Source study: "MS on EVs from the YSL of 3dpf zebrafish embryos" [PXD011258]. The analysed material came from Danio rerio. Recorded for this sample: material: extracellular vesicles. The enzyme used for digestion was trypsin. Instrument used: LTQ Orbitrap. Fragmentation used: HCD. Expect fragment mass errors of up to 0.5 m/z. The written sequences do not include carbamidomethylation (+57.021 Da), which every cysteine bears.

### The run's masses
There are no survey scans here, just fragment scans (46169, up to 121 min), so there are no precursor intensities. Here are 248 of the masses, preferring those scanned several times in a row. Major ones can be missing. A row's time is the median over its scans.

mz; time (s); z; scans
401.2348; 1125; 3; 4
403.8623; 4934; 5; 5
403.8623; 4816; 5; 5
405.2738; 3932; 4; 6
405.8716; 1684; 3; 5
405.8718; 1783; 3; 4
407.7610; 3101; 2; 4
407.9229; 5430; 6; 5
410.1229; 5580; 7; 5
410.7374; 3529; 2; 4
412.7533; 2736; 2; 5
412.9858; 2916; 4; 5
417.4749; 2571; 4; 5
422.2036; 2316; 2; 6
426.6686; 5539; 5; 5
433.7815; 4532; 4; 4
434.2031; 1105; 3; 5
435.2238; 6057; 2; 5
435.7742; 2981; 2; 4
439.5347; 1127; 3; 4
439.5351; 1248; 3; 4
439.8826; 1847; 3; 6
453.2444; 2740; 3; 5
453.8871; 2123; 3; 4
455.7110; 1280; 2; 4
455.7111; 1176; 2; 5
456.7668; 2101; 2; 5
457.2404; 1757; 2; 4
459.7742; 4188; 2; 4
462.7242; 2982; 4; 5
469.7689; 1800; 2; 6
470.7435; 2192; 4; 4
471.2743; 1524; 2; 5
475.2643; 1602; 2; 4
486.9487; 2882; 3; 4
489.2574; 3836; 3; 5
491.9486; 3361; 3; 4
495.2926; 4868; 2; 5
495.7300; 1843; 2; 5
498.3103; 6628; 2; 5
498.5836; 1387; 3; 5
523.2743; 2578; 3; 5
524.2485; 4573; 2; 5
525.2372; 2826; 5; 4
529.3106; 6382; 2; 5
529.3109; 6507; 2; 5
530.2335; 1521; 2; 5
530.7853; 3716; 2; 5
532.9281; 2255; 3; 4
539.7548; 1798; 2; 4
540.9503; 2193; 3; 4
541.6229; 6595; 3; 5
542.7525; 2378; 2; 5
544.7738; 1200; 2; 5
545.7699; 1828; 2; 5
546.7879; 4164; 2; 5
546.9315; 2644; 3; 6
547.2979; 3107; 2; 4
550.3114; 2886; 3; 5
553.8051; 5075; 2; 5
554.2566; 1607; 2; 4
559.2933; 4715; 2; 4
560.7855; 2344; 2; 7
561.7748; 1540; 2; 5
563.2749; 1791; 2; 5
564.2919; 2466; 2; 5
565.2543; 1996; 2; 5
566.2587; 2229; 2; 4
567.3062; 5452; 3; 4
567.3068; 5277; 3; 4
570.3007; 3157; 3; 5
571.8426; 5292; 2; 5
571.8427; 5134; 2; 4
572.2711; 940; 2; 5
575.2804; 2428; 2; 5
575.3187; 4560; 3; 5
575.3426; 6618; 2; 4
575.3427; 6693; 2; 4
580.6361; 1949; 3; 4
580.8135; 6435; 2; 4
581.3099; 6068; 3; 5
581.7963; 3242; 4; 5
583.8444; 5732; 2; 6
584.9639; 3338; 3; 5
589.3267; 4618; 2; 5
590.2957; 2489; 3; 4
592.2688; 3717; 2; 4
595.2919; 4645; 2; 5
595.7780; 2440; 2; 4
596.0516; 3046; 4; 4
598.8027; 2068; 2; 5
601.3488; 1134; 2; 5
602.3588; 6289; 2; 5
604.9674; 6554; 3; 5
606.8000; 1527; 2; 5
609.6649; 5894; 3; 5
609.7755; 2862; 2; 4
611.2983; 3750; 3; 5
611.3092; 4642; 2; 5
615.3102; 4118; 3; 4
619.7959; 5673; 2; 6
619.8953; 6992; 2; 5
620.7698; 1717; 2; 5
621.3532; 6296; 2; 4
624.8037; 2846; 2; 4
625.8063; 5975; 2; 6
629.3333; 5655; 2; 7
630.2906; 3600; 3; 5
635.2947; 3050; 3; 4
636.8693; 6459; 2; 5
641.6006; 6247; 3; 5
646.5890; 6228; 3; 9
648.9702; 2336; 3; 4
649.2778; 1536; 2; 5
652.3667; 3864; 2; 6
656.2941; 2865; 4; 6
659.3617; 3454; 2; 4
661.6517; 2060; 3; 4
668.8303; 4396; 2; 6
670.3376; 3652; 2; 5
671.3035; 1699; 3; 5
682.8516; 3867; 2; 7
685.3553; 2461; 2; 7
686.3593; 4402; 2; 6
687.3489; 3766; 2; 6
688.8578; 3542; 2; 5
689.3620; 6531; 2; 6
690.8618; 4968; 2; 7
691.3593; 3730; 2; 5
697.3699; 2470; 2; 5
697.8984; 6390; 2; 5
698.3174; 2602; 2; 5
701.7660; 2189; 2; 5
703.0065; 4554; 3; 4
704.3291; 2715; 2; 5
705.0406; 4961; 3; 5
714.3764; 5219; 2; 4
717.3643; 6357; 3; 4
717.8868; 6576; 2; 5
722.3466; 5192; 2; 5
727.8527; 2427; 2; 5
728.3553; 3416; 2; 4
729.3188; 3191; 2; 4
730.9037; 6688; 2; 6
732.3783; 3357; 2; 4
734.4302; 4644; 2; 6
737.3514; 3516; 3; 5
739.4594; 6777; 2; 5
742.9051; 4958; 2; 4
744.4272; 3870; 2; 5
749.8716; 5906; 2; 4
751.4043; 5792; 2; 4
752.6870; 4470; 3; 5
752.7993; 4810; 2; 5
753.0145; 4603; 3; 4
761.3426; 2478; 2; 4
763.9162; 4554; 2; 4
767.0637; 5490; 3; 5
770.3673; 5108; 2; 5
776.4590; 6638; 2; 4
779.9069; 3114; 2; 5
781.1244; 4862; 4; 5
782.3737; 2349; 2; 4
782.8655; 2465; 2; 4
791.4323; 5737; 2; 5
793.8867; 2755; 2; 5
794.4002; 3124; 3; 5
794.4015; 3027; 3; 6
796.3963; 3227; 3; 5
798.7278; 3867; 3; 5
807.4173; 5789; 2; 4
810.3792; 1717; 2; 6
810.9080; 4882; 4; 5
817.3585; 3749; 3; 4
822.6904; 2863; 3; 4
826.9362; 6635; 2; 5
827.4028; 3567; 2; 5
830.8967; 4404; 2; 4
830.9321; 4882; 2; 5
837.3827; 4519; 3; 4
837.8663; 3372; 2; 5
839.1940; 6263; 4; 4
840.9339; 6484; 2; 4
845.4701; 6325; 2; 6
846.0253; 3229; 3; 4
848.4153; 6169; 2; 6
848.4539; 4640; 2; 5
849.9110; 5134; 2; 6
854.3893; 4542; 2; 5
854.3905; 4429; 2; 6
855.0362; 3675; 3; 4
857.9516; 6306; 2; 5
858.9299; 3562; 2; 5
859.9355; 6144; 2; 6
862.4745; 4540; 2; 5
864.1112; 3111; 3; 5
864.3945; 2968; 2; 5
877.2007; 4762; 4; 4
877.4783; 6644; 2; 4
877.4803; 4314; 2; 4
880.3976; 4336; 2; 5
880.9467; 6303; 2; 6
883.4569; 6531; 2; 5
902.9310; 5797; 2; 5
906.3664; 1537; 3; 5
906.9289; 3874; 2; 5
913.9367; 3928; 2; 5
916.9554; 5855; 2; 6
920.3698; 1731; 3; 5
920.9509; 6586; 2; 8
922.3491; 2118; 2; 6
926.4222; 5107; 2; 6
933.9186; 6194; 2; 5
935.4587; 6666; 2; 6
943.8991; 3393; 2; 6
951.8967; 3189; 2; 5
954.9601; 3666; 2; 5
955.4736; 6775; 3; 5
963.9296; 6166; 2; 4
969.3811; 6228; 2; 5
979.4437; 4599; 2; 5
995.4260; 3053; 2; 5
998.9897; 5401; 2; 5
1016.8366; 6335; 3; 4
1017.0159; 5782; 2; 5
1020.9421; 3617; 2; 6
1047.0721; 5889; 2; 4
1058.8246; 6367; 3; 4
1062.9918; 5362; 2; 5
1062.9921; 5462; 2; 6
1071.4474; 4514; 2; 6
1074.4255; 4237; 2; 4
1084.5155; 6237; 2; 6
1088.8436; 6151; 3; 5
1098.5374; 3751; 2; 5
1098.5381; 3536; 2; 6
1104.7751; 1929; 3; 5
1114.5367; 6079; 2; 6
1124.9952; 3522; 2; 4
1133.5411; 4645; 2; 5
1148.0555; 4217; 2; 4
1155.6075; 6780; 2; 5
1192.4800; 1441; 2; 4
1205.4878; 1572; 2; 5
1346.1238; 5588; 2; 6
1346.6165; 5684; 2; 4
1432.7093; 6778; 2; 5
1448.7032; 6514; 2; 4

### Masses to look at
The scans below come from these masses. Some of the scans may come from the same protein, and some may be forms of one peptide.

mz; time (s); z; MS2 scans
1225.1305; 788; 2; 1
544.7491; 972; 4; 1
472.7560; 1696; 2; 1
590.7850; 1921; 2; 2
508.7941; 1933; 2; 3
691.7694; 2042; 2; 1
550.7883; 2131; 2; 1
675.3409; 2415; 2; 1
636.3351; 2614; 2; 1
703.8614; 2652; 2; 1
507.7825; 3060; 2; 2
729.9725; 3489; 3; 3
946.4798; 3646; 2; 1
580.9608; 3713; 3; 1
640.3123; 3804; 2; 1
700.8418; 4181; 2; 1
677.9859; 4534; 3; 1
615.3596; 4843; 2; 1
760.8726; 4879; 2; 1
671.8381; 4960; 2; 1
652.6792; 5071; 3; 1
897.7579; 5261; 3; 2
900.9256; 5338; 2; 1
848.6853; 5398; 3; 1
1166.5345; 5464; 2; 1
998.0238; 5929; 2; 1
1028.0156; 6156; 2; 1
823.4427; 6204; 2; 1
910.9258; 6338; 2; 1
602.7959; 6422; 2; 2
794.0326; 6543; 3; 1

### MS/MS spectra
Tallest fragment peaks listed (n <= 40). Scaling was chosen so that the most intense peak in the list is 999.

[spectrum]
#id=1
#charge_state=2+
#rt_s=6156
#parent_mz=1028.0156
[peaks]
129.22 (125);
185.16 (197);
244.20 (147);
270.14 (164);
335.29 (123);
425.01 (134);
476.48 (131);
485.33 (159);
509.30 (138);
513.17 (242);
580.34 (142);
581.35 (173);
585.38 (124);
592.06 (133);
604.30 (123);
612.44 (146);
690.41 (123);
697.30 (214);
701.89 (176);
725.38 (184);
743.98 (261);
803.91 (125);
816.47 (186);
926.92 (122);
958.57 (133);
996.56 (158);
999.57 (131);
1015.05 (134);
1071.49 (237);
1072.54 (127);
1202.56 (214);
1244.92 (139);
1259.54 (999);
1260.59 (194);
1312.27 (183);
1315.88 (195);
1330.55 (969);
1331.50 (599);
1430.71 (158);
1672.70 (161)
Candidate: IVGLDQVAGMNETAFGAAYK
Est. probability: 90%
Protein: Myosin-10 isoform X1 (myh10, A0A8M3BA62)
Marked peaks: a2 185.16, b3 270.14, y5 509.30, a7 697.30, b7 725.38, y10 1071.49, y10 13C 1072.54, y11 1202.56, y12 1259.54, y12 13C 1260.59, y13 1330.55, y13 13C 1331.50, y16 1672.70

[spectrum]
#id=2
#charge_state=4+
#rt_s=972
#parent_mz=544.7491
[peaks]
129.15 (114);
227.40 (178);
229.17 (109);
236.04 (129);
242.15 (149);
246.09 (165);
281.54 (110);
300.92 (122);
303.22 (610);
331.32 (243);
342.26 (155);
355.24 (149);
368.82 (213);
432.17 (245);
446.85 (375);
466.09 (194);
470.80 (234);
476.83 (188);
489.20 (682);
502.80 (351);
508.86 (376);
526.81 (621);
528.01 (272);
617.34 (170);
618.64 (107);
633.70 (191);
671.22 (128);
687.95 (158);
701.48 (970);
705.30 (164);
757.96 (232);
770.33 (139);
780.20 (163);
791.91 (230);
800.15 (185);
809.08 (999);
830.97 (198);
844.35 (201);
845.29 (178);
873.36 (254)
Candidate: KEEEEEEEGRGVASGAGEGAR
Est. probability: 99%
Protein: Protein O-mannosyl-transferase TMTC3 (tmtc3, E7FG92)
Marked peaks: y2-NH3 229.17, y2 246.09, y3 303.22, y4 432.17, y11++ 466.09, y5 489.20, y7 617.34, b12++ 701.48, b14++ 780.20, b15++ 809.08, y17++ 830.97, b16++ 844.35, b17++ 873.36

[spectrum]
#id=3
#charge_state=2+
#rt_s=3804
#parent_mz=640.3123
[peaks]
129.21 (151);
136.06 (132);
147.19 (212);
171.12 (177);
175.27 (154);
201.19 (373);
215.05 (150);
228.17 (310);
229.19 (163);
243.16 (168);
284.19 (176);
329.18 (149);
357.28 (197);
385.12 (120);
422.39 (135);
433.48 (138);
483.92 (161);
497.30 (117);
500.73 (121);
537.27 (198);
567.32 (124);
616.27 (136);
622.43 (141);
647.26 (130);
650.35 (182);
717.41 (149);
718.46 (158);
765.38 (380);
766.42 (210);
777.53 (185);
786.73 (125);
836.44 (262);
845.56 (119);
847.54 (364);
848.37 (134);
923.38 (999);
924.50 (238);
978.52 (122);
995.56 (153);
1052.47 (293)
Candidate: GGLESADIDQFK
Est. probability: 99%
Protein: Transferrin receptor protein 1 (tfr1a, Q5MPX4)
Marked peaks: y1-H2O 129.21, y1 147.19, b3 228.17, a4 329.18, b4 357.28, y3 422.39, b6-H2O 497.30, y4 537.27, y5 650.35, y6 765.38, y6 13C 766.42, y7 836.44, y8 923.38, y8 13C 924.50, y9 1052.47

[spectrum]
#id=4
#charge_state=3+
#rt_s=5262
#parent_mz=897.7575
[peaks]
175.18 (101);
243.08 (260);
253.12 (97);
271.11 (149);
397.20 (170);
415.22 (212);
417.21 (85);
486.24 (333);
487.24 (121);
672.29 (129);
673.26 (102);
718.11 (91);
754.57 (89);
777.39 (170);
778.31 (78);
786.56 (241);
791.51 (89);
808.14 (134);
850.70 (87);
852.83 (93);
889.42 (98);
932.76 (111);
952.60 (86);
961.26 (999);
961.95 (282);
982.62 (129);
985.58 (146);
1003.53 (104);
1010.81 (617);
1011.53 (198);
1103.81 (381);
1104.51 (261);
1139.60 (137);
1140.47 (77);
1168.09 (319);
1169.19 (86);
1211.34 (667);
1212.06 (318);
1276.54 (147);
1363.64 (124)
Candidate: (ac)-VESGAWVGYEHASYQGHQFVLER
Est. probability: 85%
Protein: Beta-crystallin A4 (cryba4, Q52JI7)
Marked peaks: y1 175.18, a2 243.08, b2-H2O 253.12, b2 271.11, b4-H2O 397.20, b4 415.22, y3 417.21, b5 486.24, b5 13C 487.24, b6 672.29, y12++ 718.11, y13-H2O++ 777.39, y13++ 786.56, y6 791.51, y22+++ or y14++ 850.70, y15++ 932.76, y16++ 961.26, y8 985.58, y17++ 1010.81, y18++ 1103.81, y21++ 1211.34, y10 1276.54, y11 1363.64

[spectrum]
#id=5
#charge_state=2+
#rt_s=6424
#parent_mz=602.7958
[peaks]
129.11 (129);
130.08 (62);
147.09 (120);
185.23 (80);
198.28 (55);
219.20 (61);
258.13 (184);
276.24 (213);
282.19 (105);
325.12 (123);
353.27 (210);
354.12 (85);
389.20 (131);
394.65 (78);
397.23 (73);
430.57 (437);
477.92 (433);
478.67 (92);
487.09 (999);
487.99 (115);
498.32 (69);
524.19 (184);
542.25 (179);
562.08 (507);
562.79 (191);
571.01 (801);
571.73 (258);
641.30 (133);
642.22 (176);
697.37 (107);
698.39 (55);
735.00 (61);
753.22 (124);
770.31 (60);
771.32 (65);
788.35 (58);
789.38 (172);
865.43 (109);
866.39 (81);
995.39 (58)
Candidate: unassigned

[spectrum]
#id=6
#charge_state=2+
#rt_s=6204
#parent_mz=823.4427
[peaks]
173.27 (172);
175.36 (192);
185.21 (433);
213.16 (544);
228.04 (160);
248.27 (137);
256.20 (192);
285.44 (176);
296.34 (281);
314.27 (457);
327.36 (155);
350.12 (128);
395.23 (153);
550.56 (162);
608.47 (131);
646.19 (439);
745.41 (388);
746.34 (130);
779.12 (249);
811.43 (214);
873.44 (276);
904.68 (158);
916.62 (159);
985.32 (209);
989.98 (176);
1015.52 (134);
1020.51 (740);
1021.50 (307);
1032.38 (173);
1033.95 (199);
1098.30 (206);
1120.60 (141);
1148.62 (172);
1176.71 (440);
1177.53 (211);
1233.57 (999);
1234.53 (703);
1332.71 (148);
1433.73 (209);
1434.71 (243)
Candidate: LVTVGGVFQVGNWNR
Est. probability: 99%
Protein: D-amino-acid oxidase (dao.1, A2BGT3)
Marked peaks: a2 185.21, b2 213.16, b3-H2O 296.34, b3 314.27, b4-H2O 395.23, b7-H2O 608.47, y5 646.19, y6 745.41, y6 13C 746.34, y7 873.44, y8 1020.51, y8 13C 1021.50, y10 1176.71, y10 13C 1177.53, y11 1233.57, y11 13C 1234.53, y12 1332.71, y13 1433.73

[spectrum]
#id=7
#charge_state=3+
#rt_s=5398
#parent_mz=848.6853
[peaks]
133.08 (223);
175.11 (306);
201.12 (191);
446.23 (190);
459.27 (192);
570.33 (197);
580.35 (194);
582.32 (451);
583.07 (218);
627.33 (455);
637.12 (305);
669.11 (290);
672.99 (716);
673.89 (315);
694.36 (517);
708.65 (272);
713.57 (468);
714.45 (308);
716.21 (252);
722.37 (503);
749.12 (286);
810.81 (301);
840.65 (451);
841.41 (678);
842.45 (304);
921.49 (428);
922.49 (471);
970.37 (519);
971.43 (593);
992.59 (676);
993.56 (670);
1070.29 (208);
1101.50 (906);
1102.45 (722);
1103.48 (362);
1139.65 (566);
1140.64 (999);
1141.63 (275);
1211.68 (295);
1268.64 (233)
Candidate: no reliable match

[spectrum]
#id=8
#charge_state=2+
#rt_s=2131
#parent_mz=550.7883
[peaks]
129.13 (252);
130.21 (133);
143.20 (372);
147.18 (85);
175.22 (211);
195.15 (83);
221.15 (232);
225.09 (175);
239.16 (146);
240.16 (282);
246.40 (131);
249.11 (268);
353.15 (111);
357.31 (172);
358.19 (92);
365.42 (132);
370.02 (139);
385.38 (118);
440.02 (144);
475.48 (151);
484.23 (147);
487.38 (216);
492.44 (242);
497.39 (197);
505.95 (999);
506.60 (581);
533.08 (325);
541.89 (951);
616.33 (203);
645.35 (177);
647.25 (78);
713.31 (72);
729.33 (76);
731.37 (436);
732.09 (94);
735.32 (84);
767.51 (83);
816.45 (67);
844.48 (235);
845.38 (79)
Candidate: QQLDELQAR
Est. probability: 99%
Protein: glucuronosyltransferase (ugt1b7, D3XD69)
Marked peaks: y1 175.22, b2-H2O 239.16, b2-NH3 240.16, b3-NH3 353.15, y4 487.38, precursor-H2O++ 541.89, y5 616.33, y6-H2O 713.31, y6 731.37, y7 844.48, y7 13C 845.38

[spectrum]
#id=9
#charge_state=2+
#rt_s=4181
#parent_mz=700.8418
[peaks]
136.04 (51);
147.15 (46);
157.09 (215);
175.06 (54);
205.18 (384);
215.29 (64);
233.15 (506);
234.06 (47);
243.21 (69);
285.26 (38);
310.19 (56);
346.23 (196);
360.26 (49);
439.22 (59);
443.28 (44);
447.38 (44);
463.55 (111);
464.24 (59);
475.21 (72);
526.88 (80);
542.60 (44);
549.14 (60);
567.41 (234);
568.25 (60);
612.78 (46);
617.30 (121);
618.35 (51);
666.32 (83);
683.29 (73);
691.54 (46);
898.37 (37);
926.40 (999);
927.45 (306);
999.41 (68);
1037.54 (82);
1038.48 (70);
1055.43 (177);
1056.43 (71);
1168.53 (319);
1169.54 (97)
Candidate: TMLEPYVQEYK
Est. probability: 99%
Protein: Apolipoprotein A-Ib (apoa1b, A0A0R4IKF0)
Marked peaks: immonium Y 136.04, y1 147.15, a2 205.18, b2 233.15, y2 310.19, b3 346.23, y3 439.22, y7++ 463.55, b4 475.21, y4 567.41, y4 13C 568.25, y5 666.32, y7 926.40, y7 13C 927.45, y8-H2O 1037.54, y8 1055.43, y8 13C 1056.43, y9 1168.53, y9 13C 1169.54

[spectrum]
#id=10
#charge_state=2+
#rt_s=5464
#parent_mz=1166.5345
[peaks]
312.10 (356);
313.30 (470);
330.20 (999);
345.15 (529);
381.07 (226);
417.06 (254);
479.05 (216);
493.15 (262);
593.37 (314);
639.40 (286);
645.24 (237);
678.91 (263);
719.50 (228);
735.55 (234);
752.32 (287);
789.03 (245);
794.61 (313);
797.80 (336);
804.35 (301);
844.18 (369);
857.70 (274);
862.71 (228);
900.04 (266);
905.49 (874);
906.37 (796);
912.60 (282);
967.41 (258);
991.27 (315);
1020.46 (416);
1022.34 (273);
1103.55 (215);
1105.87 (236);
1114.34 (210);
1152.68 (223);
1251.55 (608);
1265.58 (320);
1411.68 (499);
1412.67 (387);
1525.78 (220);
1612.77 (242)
Candidate: LESLYDSLCSGSDPSQTFTPK
Est. probability: 90%
Protein: Dehydrogenase/reductase SDR family member 7C-A (dhrs7ca, A8E5C5)
Marked peaks: b3-H2O 312.10, b3 330.20, y3 345.15, y5 593.37, y8 905.49, y9 1020.46, y12 1251.55, y13 1411.68, y13 13C 1412.67

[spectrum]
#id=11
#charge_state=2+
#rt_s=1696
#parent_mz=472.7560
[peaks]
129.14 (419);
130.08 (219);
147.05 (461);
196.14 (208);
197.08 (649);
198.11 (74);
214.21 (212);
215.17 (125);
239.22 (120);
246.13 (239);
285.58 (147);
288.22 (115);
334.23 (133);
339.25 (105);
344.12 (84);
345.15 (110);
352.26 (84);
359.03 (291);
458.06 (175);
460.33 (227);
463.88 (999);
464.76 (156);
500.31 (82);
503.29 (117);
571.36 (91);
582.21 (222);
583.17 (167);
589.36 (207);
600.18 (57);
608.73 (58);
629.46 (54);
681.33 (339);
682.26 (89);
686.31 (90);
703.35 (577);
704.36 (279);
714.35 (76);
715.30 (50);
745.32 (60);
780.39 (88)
Candidate: QINEDVVK
Est. probability: 99%
Protein: Caveolin (cav3, Q6YLH7)
Marked peaks: y1-H2O 129.14, y1 147.05, a2 214.21, y2 246.13, b3-NH3 339.25, y3 345.15, y6++ 352.26, y4 460.33, precursor-H2O++ 463.88, y5-H2O 571.36, b5-H2O 582.21, y5 589.36, b5 600.18, b6-H2O 681.33, y6-NH3 686.31, y6 703.35, y6 13C 704.36, b7-H2O 780.39

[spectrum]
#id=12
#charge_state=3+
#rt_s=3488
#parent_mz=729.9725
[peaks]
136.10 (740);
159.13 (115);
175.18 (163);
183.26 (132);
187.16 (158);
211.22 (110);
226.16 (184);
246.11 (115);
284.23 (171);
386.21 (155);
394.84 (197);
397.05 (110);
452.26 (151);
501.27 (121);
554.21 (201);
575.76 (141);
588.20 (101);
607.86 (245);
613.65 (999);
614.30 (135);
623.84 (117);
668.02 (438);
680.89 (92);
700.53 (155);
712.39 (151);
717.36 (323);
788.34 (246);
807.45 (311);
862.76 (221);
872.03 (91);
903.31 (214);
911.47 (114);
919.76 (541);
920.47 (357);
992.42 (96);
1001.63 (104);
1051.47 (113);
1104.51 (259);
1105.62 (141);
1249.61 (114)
Candidate: GEYPQCDSFGGSN(deam)AYHIER
Est. probability: 99%
Protein: Beta-crystallin A4 (cryba4, Q52JI7)
Marked peaks: immonium Y 136.10, a2 159.13, y1 175.18, b2 187.16, y6++ 394.84, y7++ 452.26, y4 554.21, y16+++ 613.65, y17+++ 668.02, y5 717.36, y6 788.34, y14++ 807.45, y7 903.31, y16++ 919.76, y17-H2O++ 992.42, y17++ 1001.63, y10 1104.51, y10 13C 1105.62

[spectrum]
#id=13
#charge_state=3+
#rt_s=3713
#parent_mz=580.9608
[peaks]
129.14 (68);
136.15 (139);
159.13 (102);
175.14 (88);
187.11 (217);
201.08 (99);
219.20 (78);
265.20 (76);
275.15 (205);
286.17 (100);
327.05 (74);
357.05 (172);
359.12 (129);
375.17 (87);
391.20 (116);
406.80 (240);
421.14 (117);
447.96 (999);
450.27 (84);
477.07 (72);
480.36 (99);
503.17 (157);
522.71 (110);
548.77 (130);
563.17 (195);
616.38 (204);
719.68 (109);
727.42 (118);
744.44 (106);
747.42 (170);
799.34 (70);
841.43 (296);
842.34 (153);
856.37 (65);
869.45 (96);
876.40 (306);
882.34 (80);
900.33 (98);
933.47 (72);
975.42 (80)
Candidate: (+26)-EFGSHSQTPQIQSIR
Est. probability: 75%
Protein: Beta-crystallin A4 (cryba4, Q52JI7), if the peptide is right
Marked peaks: y1 175.14, a2 275.15, y3 375.17, b7-H2O++ 391.20, y7++ 421.14, y13+++ 480.36, y4 503.17, b10++ 563.17, y5 616.38, y13++ 719.68, b13++ or y6-NH3 727.42, y6 744.44, b7 799.34, y7 841.43, y7 13C 842.34, b8-H2O 882.34, b8 900.33

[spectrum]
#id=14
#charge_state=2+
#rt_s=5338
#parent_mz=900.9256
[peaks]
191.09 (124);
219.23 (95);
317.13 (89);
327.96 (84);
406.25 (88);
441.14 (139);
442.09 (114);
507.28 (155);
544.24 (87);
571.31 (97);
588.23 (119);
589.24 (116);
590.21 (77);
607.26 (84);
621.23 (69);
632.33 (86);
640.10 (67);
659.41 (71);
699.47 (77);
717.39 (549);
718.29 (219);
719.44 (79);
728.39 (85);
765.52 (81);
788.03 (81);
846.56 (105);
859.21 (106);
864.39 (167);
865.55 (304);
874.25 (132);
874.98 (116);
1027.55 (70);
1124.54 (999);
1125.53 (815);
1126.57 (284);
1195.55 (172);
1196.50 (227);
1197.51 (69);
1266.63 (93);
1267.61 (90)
Candidate: unassigned

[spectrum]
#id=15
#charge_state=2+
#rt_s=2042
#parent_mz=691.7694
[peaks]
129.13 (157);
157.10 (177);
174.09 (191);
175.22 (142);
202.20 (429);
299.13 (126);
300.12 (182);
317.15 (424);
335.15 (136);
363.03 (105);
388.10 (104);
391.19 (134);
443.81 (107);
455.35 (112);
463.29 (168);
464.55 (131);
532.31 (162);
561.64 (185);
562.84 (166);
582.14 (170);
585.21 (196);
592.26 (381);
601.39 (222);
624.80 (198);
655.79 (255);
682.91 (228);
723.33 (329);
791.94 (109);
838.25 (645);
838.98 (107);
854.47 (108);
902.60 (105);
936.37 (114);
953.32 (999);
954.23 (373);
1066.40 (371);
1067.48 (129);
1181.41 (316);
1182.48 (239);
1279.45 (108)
Candidate: NSDLDDMEQCR
Est. probability: 99%
Protein: Transferrin receptor protein 1 (tfr1a, Q5MPX4)
Marked peaks: y1-H2O 157.10, a2 174.09, b2 202.20, b3-H2O 299.13, b3-NH3 300.12, b3 317.15, y2 335.15, y3 463.29, y4 592.26, precursor-H2O++ 682.91, y5 723.33, y6 838.25, y7-NH3 936.37, y7 953.32, y7 13C 954.23, y8 1066.40, y8 13C 1067.48, y9 1181.41, y9 13C 1182.48

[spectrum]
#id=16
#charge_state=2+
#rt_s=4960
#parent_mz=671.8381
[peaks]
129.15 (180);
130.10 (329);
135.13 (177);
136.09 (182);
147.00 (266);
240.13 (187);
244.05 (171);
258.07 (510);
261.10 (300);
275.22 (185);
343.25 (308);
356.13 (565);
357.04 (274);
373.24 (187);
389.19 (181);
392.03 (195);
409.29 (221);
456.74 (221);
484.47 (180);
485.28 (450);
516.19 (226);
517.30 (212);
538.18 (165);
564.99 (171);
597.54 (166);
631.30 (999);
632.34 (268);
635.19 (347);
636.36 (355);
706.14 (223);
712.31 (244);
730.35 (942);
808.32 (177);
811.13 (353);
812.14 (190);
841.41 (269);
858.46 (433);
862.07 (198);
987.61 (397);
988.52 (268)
Candidate: (pyro)-QLMEQVDQIQK
Est. probability: 99%
Protein: Tmed9 protein (tmed9, Q561X2)
Marked peaks: y1-H2O 129.15, y1-NH3 130.10, y1 147.00, y2-NH3 258.07, y2 275.22, b3 356.13, b4 485.28, y4 516.19, y5 631.30, y5 13C 632.34, b6 712.31, y6 730.35, y7-NH3 841.41, y7 858.46, y8 987.61, y8 13C 988.52

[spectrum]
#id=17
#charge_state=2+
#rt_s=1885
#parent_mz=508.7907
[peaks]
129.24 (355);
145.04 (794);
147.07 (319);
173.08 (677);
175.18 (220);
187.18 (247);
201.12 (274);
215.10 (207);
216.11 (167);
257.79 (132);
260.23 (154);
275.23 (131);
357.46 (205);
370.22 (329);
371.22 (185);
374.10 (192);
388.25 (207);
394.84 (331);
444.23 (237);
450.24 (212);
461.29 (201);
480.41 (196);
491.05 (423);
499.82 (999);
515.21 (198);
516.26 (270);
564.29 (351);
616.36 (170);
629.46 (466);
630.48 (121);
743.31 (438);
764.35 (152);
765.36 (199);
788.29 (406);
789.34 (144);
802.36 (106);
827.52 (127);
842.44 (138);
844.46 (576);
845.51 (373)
Candidate: TATNLQQLK
Est. probability: 99%
Protein: DNA ligase 3 isoform X1 (lig3, A0AC58JJX5)
Marked peaks: a2 145.04, y1 147.07, b2 173.08, y2 260.23, y3-H2O 370.22, y3 388.25, precursor-H2O++ 499.82, y4 516.26, y5 629.46, y5 13C 630.48, y6 743.31, a8 842.44, y7 844.46, y7 13C 845.51

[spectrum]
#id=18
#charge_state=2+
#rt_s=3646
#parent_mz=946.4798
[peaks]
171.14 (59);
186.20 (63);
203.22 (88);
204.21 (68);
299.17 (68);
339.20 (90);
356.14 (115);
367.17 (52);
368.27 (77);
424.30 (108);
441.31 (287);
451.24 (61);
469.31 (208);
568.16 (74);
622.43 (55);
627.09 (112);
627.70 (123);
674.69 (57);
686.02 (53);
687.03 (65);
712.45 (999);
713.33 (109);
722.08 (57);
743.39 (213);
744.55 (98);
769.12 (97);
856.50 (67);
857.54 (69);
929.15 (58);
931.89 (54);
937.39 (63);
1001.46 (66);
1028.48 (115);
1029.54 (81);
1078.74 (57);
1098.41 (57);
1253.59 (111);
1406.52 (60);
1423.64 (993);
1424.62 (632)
Candidate: GLQGLP(ox)GPQGDIGPEGAQGK
Est. probability: 75%
Protein: Collagen alpha-1(XXVIII) chain (col28a2a, F1QAB3), if the peptide is right
Marked peaks: b2 171.14, y2-H2O 186.20, b3 299.17, b4-NH3 339.20, b4 356.14, a5 441.31, b5-H2O 451.24, b5 469.31, b7-NH3 622.43, y13++ 627.70, y15++ 712.45, y8 743.39, y8 13C 744.55, y16++ 769.12, y9 856.50, precursor-H2O++ 937.39, y11 1028.48, y11 13C 1029.54, y13 1253.59, y15 1423.64, y15 13C 1424.62

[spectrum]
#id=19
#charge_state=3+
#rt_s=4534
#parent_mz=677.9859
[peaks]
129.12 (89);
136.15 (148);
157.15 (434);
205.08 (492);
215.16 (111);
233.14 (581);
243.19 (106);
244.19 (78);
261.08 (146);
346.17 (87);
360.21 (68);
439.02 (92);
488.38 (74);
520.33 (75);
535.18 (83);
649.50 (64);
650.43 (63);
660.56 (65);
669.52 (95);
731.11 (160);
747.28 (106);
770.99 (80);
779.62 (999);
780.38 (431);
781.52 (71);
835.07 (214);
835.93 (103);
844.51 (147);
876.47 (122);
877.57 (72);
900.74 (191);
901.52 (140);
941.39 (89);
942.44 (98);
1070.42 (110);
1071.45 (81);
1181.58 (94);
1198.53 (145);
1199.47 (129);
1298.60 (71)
Against scan 9, the neutral mass is about 631.27 Da heavier. Shared peaks include that scan's b2 and b3. Moved by the same mass, divided by the ion's charge: that scan's y2 to 941.39 (y7 here), y3 to 1070.42 (y8 here), y4 to 1198.53 (y9 here), y7++ to 779.62 (y12++ here).
Candidate: TMLEPYVQEYKDQMEK
Est. probability: 99%
Protein: Apolipoprotein A-Ib (apoa1b, A0A0R4IKF0)
Marked peaks: y1-H2O 129.12, immonium Y 136.15, a2 205.08, b2-H2O 215.16, b2 233.14, b3 346.17, y12+++ 520.33, y4 535.18, y10++ 649.50, y11++ 731.11, y12++ 779.62, y13-H2O++ 835.07, y14++ 900.74, y7 941.39, y8 1070.42, y8 13C 1071.45, y9-NH3 1181.58, y9 1198.53, y9 13C 1199.47

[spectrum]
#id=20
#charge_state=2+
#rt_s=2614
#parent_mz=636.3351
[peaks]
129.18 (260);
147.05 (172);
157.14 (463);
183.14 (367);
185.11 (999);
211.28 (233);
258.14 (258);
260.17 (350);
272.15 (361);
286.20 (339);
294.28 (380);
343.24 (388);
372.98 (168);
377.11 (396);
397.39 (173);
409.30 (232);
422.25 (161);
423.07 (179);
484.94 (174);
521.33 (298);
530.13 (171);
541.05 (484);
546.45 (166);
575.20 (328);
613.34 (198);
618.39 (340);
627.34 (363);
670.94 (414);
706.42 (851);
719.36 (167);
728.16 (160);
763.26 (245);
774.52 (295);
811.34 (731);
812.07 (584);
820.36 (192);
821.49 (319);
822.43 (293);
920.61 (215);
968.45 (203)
Candidate: unknown

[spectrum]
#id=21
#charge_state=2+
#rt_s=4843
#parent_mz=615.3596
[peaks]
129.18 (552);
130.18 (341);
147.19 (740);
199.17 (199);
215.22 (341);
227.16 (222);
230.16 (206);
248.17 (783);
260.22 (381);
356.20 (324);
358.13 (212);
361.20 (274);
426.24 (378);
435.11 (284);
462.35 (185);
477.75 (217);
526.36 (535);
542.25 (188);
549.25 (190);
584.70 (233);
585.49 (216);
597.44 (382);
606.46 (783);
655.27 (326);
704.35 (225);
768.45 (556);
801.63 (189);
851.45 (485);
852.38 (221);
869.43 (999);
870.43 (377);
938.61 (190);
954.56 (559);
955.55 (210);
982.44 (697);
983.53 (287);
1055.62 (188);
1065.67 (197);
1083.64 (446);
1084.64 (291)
Candidate: (ac)-RVLDELTLTK
Est. probability: 75%
Protein: Keratin, type I cytoskeletal 10 (KRT10, P13645, Homo sapiens) (or a close relative), a common contaminant, if the peptide is right
Marked peaks: y1-H2O 129.18, y1 147.19, b1 199.17, y2-H2O 230.16, y2 248.17, y3 361.20, y4 462.35, b4 526.36, b9++ 542.25, precursor-H2O++ 606.46, b5 655.27, y6 704.35, b6 768.45, b7-H2O 851.45, b7 869.43, b7 13C 870.43, b8 982.44, b8 13C 983.53, a9 1055.62, b9-H2O 1065.67, b9 1083.64, b9 13C 1084.64

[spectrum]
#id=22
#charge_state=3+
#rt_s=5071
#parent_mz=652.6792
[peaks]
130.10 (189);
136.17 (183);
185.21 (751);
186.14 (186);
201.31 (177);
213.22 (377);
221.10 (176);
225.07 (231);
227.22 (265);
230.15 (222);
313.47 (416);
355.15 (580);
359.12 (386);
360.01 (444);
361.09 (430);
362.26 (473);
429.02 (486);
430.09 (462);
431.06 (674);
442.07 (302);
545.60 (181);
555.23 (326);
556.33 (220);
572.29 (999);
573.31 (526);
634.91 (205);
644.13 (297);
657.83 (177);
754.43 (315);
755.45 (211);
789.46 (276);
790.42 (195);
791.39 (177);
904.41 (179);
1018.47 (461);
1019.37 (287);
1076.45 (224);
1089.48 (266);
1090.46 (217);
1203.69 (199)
Candidate: VITQIAQLANDGCPLSQK
Est. probability: 99%
Protein: Collagen alpha-1(XXVIII) chain (col28a2a, F1QAB3)
Marked peaks: y1-NH3 130.10, a2 185.21, b2 213.22, y3 362.26, b4 442.07, y10++ 545.60, b5 555.23, y5 572.29, b7 754.43, y7 789.46, y8 904.41, y9 1018.47, y9 13C 1019.37, y10 1089.48, y10 13C 1090.46

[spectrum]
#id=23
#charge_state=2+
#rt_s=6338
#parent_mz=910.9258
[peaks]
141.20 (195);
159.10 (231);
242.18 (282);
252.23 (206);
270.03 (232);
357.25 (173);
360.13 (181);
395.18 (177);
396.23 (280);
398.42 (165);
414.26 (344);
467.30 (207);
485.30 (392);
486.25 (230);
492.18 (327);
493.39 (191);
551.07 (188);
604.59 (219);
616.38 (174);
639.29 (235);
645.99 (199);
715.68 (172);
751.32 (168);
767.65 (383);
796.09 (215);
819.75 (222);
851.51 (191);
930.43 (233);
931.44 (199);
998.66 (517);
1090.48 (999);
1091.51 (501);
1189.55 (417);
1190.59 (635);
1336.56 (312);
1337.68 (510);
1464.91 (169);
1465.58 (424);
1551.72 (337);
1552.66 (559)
Candidate: (ac)-VQSGAFVCYQFPGYR
Est. probability: 90%
Protein: Beta-crystallin A4 (cryba4, Q52JI7)
Marked peaks: a2 242.18, b2-H2O 252.23, b2 270.03, b3 357.25, y3 395.18, b4-H2O 396.23, b4 414.26, b5-H2O 467.30, b5 485.30, y4 492.18, y5 639.29, y6 or y13-H2O++ 767.65, y7 930.43, y8 1090.48, y8 13C 1091.51, y9 1189.55, y10 1336.56, y12 1464.91, b13-H2O 1465.58, y13 1551.72

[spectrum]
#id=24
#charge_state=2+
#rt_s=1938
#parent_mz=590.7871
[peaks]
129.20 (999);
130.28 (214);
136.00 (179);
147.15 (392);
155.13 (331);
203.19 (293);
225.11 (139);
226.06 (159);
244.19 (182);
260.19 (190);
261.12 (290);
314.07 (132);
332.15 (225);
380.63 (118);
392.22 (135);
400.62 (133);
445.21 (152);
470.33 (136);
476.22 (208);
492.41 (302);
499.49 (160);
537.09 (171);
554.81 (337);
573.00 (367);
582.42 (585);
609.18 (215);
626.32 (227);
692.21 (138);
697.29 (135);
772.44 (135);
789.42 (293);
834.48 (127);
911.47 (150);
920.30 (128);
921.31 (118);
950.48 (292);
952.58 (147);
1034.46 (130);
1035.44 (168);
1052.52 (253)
Candidate: no confident match

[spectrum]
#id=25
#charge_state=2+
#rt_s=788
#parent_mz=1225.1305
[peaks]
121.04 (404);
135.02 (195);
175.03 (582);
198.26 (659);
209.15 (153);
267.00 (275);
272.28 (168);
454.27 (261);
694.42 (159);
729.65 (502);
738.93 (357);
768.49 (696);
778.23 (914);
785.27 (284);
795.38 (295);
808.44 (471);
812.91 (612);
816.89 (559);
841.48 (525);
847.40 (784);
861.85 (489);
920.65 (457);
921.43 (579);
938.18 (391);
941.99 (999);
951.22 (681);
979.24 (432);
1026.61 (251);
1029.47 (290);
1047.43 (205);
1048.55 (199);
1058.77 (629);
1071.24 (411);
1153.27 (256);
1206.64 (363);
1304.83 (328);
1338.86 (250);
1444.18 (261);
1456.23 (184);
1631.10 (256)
Candidate: unassigned

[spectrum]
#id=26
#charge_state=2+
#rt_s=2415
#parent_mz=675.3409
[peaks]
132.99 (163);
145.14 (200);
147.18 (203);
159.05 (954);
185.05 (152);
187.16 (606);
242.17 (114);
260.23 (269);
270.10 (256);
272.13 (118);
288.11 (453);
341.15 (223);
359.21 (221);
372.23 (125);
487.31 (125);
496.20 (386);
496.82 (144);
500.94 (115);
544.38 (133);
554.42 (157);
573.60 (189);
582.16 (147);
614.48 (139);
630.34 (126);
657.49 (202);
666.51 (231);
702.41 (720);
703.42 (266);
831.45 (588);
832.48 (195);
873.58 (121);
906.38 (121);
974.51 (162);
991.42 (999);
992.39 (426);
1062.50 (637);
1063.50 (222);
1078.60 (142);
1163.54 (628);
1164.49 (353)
Candidate: SVTACEGTNAVLK
Est. probability: 99%
Protein: Uncharacterized protein LOC449685 precursor (im:6908808, Q1RM63)
Marked peaks: y1 147.18, a2 159.05, b2 187.16, y2-H2O 242.17, y2 260.23, b3-H2O 270.10, b3 288.11, b4-H2O 341.15, b4 or y3 359.21, y9-H2O++ 487.31, y9++ 496.20, y5 544.38, b6-H2O 630.34, precursor-H2O++ 666.51, y7 702.41, y7 13C 703.42, y8 831.45, y8 13C 832.48, y9-NH3 974.51, y9 or b10 991.42, y10 1062.50, y10 13C 1063.50, y11 1163.54, y11 13C 1164.49

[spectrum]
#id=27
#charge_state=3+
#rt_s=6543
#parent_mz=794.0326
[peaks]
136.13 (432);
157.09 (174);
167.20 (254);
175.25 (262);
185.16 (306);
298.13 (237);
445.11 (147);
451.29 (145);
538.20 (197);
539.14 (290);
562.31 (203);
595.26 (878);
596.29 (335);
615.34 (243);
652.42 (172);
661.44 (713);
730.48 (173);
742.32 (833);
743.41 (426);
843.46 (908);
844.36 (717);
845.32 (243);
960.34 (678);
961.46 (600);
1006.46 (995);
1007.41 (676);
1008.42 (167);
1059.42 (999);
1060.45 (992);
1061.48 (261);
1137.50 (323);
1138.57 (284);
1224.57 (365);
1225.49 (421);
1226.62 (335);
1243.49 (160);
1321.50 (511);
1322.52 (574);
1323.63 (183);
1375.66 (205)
Candidate: KMEIIDDDVPSMYTFGFTDR
Est. probability: 99%
Protein: Crystallin, beta B1,-like 2 (crybb1l2, A7E2K5)
Marked peaks: immonium Y 136.13, y1-H2O 157.09, y1 175.25, y5++ 298.13, y4 538.20, y5 595.26, y5 13C 596.29, b5 615.34, y11-H2O++ 652.42, y11++ 661.44, b6 730.48, y6 742.32, y6 13C 743.41, y7 843.46, b8 960.34, y8 1006.46, y8 13C 1007.41, b9 1059.42, y9 1137.50, y9 13C 1138.57, y10 1224.57, b11 1243.49, y11 1321.50

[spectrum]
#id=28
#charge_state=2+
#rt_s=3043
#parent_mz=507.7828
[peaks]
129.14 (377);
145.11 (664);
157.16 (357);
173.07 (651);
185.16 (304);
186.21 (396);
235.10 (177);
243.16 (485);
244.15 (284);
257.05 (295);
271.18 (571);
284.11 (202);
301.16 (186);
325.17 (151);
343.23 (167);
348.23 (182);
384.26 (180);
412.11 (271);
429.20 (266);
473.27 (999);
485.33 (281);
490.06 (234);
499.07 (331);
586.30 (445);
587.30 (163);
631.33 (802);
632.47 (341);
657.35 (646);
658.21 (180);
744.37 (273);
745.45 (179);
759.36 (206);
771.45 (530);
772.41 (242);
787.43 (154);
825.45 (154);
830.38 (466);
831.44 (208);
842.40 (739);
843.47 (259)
Candidate: (ac)-AENKKTGPK
Est. probability: 85%
Protein: 28S rRNA (Cytosine(4447)-C(5))-methyltransferase (nop2, A0A8M1P6F7)
Marked peaks: y1-H2O 129.14, b2 243.16, y3-NH3 284.11, y3 301.16, y4-H2O 384.26, b4 485.33, precursor-H2O++ 499.07, b7 771.45

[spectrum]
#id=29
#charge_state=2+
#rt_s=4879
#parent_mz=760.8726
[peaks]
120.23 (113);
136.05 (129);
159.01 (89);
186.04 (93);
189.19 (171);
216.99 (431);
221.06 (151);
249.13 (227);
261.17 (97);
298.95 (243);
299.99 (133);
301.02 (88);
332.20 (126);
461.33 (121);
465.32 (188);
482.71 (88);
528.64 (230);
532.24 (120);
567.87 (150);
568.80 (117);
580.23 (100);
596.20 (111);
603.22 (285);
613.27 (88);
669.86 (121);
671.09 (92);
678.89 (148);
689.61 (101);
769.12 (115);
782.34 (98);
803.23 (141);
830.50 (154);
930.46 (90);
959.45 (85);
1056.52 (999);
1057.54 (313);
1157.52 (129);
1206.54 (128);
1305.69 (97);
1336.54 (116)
Candidate: SEFTPDIQAAWQK
Est. probability: 99%
Protein: Hemoglobin beta embryonic-3 (hbbe3, Q5BLF6) (or a close relative)
Marked peaks: immonium W 159.01, a2 189.19, b2 216.99, y3 461.33, y9++ 528.64, y4 532.24, y5 603.22, y8 959.45, y9 1056.52, y9 13C 1057.54, y10 1157.52

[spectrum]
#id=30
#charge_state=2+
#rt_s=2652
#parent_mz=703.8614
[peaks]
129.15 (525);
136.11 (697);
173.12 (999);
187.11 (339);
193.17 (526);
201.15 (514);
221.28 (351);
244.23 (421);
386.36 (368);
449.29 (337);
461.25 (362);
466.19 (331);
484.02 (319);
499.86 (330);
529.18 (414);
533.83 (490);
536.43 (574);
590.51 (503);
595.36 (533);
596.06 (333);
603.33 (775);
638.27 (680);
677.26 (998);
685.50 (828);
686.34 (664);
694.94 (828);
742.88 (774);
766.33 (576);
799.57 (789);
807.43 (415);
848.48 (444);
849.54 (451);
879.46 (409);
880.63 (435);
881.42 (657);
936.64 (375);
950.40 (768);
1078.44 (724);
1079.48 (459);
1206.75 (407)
Candidate: TVQGAALYAHYGR
Est. probability: 95%
Protein: Transferrin receptor protein 1 (tfr1a, Q5MPX4)
Marked peaks: immonium Y 136.11, a2 173.12, b2 201.15, b4 386.36, y5 603.33, precursor-H2O++ 694.94, y6 766.33, y7 879.46, y8 950.40, y10 1078.44, y10 13C 1079.48, y11 1206.75

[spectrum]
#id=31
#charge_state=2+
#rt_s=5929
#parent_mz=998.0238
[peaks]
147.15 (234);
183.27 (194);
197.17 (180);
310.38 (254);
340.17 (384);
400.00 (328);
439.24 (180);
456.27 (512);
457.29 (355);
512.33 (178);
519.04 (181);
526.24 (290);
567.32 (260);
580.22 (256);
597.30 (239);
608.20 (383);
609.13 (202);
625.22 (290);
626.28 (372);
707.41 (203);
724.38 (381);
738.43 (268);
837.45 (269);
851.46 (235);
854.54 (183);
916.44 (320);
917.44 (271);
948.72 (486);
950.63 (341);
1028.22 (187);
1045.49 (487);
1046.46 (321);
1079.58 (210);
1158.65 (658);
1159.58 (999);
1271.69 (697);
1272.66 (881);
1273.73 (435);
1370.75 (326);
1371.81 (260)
Candidate: VPAGNWVLIEGCDQPIVK
Est. probability: 99%
Protein: 116 kDa U5 small nuclear ribonucleoprotein component isoform X1 (eftud2, A0AC58IHT3)
Marked peaks: y1 147.15, b2 197.17, b5 439.24, y4 456.27, y5-NH3 567.32, y10++ 580.22, a6 597.30, b6-NH3 608.20, b6-NH3 13C 609.13, b6 625.22, b7-NH3 707.41, b7 724.38, b8 837.45, y8 916.44, y17++ 948.72, b9 950.63, y9 1045.49, y9 13C 1046.46, b10 1079.58, y10 1158.65, y11 1271.69, y12 1370.75, y12 13C 1371.81

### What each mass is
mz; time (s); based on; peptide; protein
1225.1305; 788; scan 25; not assigned; -
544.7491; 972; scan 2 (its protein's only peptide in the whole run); KEEEEEEEGRGVASGAGEGAR; tmtc3 (rests on one peptide)
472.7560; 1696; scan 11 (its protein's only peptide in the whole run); QINEDVVK; cav3 (rests on one peptide)
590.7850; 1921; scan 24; not assigned; -
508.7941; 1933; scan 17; TATNLQQLK; lig3
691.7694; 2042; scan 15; NSDLDDMEQCR; tfr1a
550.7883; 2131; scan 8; QQLDELQAR; ugt1b7
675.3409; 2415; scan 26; SVTACEGTNAVLK; Uncharacterized protein LOC449685 precursor (Q1RM63)
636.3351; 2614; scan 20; not assigned; -
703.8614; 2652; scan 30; TVQGAALYAHYGR; tfr1a
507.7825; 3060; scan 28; (ac)-AENKKTGPK; nop2
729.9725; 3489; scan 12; GEYPQCDSFGGSN(deam)AYHIER; cryba4
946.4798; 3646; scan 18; GLQGLP(ox)GPQGDIGPEGAQGK (uncertain); col28a2a, if the peptide is right
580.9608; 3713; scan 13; (+26)-EFGSHSQTPQIQSIR (uncertain); cryba4, if the peptide is right
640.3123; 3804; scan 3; GGLESADIDQFK; tfr1a
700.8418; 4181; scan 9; TMLEPYVQEYK; apoa1b
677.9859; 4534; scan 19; TMLEPYVQEYKDQMEK; apoa1b
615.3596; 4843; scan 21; (ac)-RVLDELTLTK (uncertain); KRT10 of Homo sapiens (or a close relative), a contaminant, if the peptide is right
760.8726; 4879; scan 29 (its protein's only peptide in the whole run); SEFTPDIQAAWQK; hbbe3 (or a close relative) (rests on one peptide)
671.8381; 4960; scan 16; (pyro)-QLMEQVDQIQK; tmed9
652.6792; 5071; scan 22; VITQIAQLANDGCPLSQK; col28a2a
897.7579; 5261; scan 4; (ac)-VESGAWVGYEHASYQGHQFVLER; cryba4
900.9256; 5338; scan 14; not assigned; -
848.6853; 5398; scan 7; not assigned; -
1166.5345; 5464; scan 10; LESLYDSLCSGSDPSQTFTPK; dhrs7ca
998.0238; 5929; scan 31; VPAGNWVLIEGCDQPIVK; eftud2
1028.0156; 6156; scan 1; IVGLDQVAGMNETAFGAAYK; myh10
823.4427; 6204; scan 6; LVTVGGVFQVGNWNR; dao.1
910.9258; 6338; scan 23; (ac)-VQSGAFVCYQFPGYR; cryba4
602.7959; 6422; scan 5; not assigned; -
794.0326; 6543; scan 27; KMEIIDDDVPSMYTFGFTDR; crybb1l2

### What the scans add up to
- Scans 3, 15 and 30: 3 peptides of Transferrin receptor protein 1 (tfr1a, Q5MPX4). These scans cover residues 220-232, 672-682 and 731-742 of its 770 residues.
- Scans 4, 12 and 23: 3 peptides of Beta-crystallin A4 (cryba4, Q52JI7). These scans cover residues 49-90 and 144-158 of its 196 residues. Scan 13 may belong here too.
- Scans 9 and 19: 2 peptides of Apolipoprotein A-Ib (apoa1b, A0A0R4IKF0). These scans cover residues 199-214 of its 257 residues.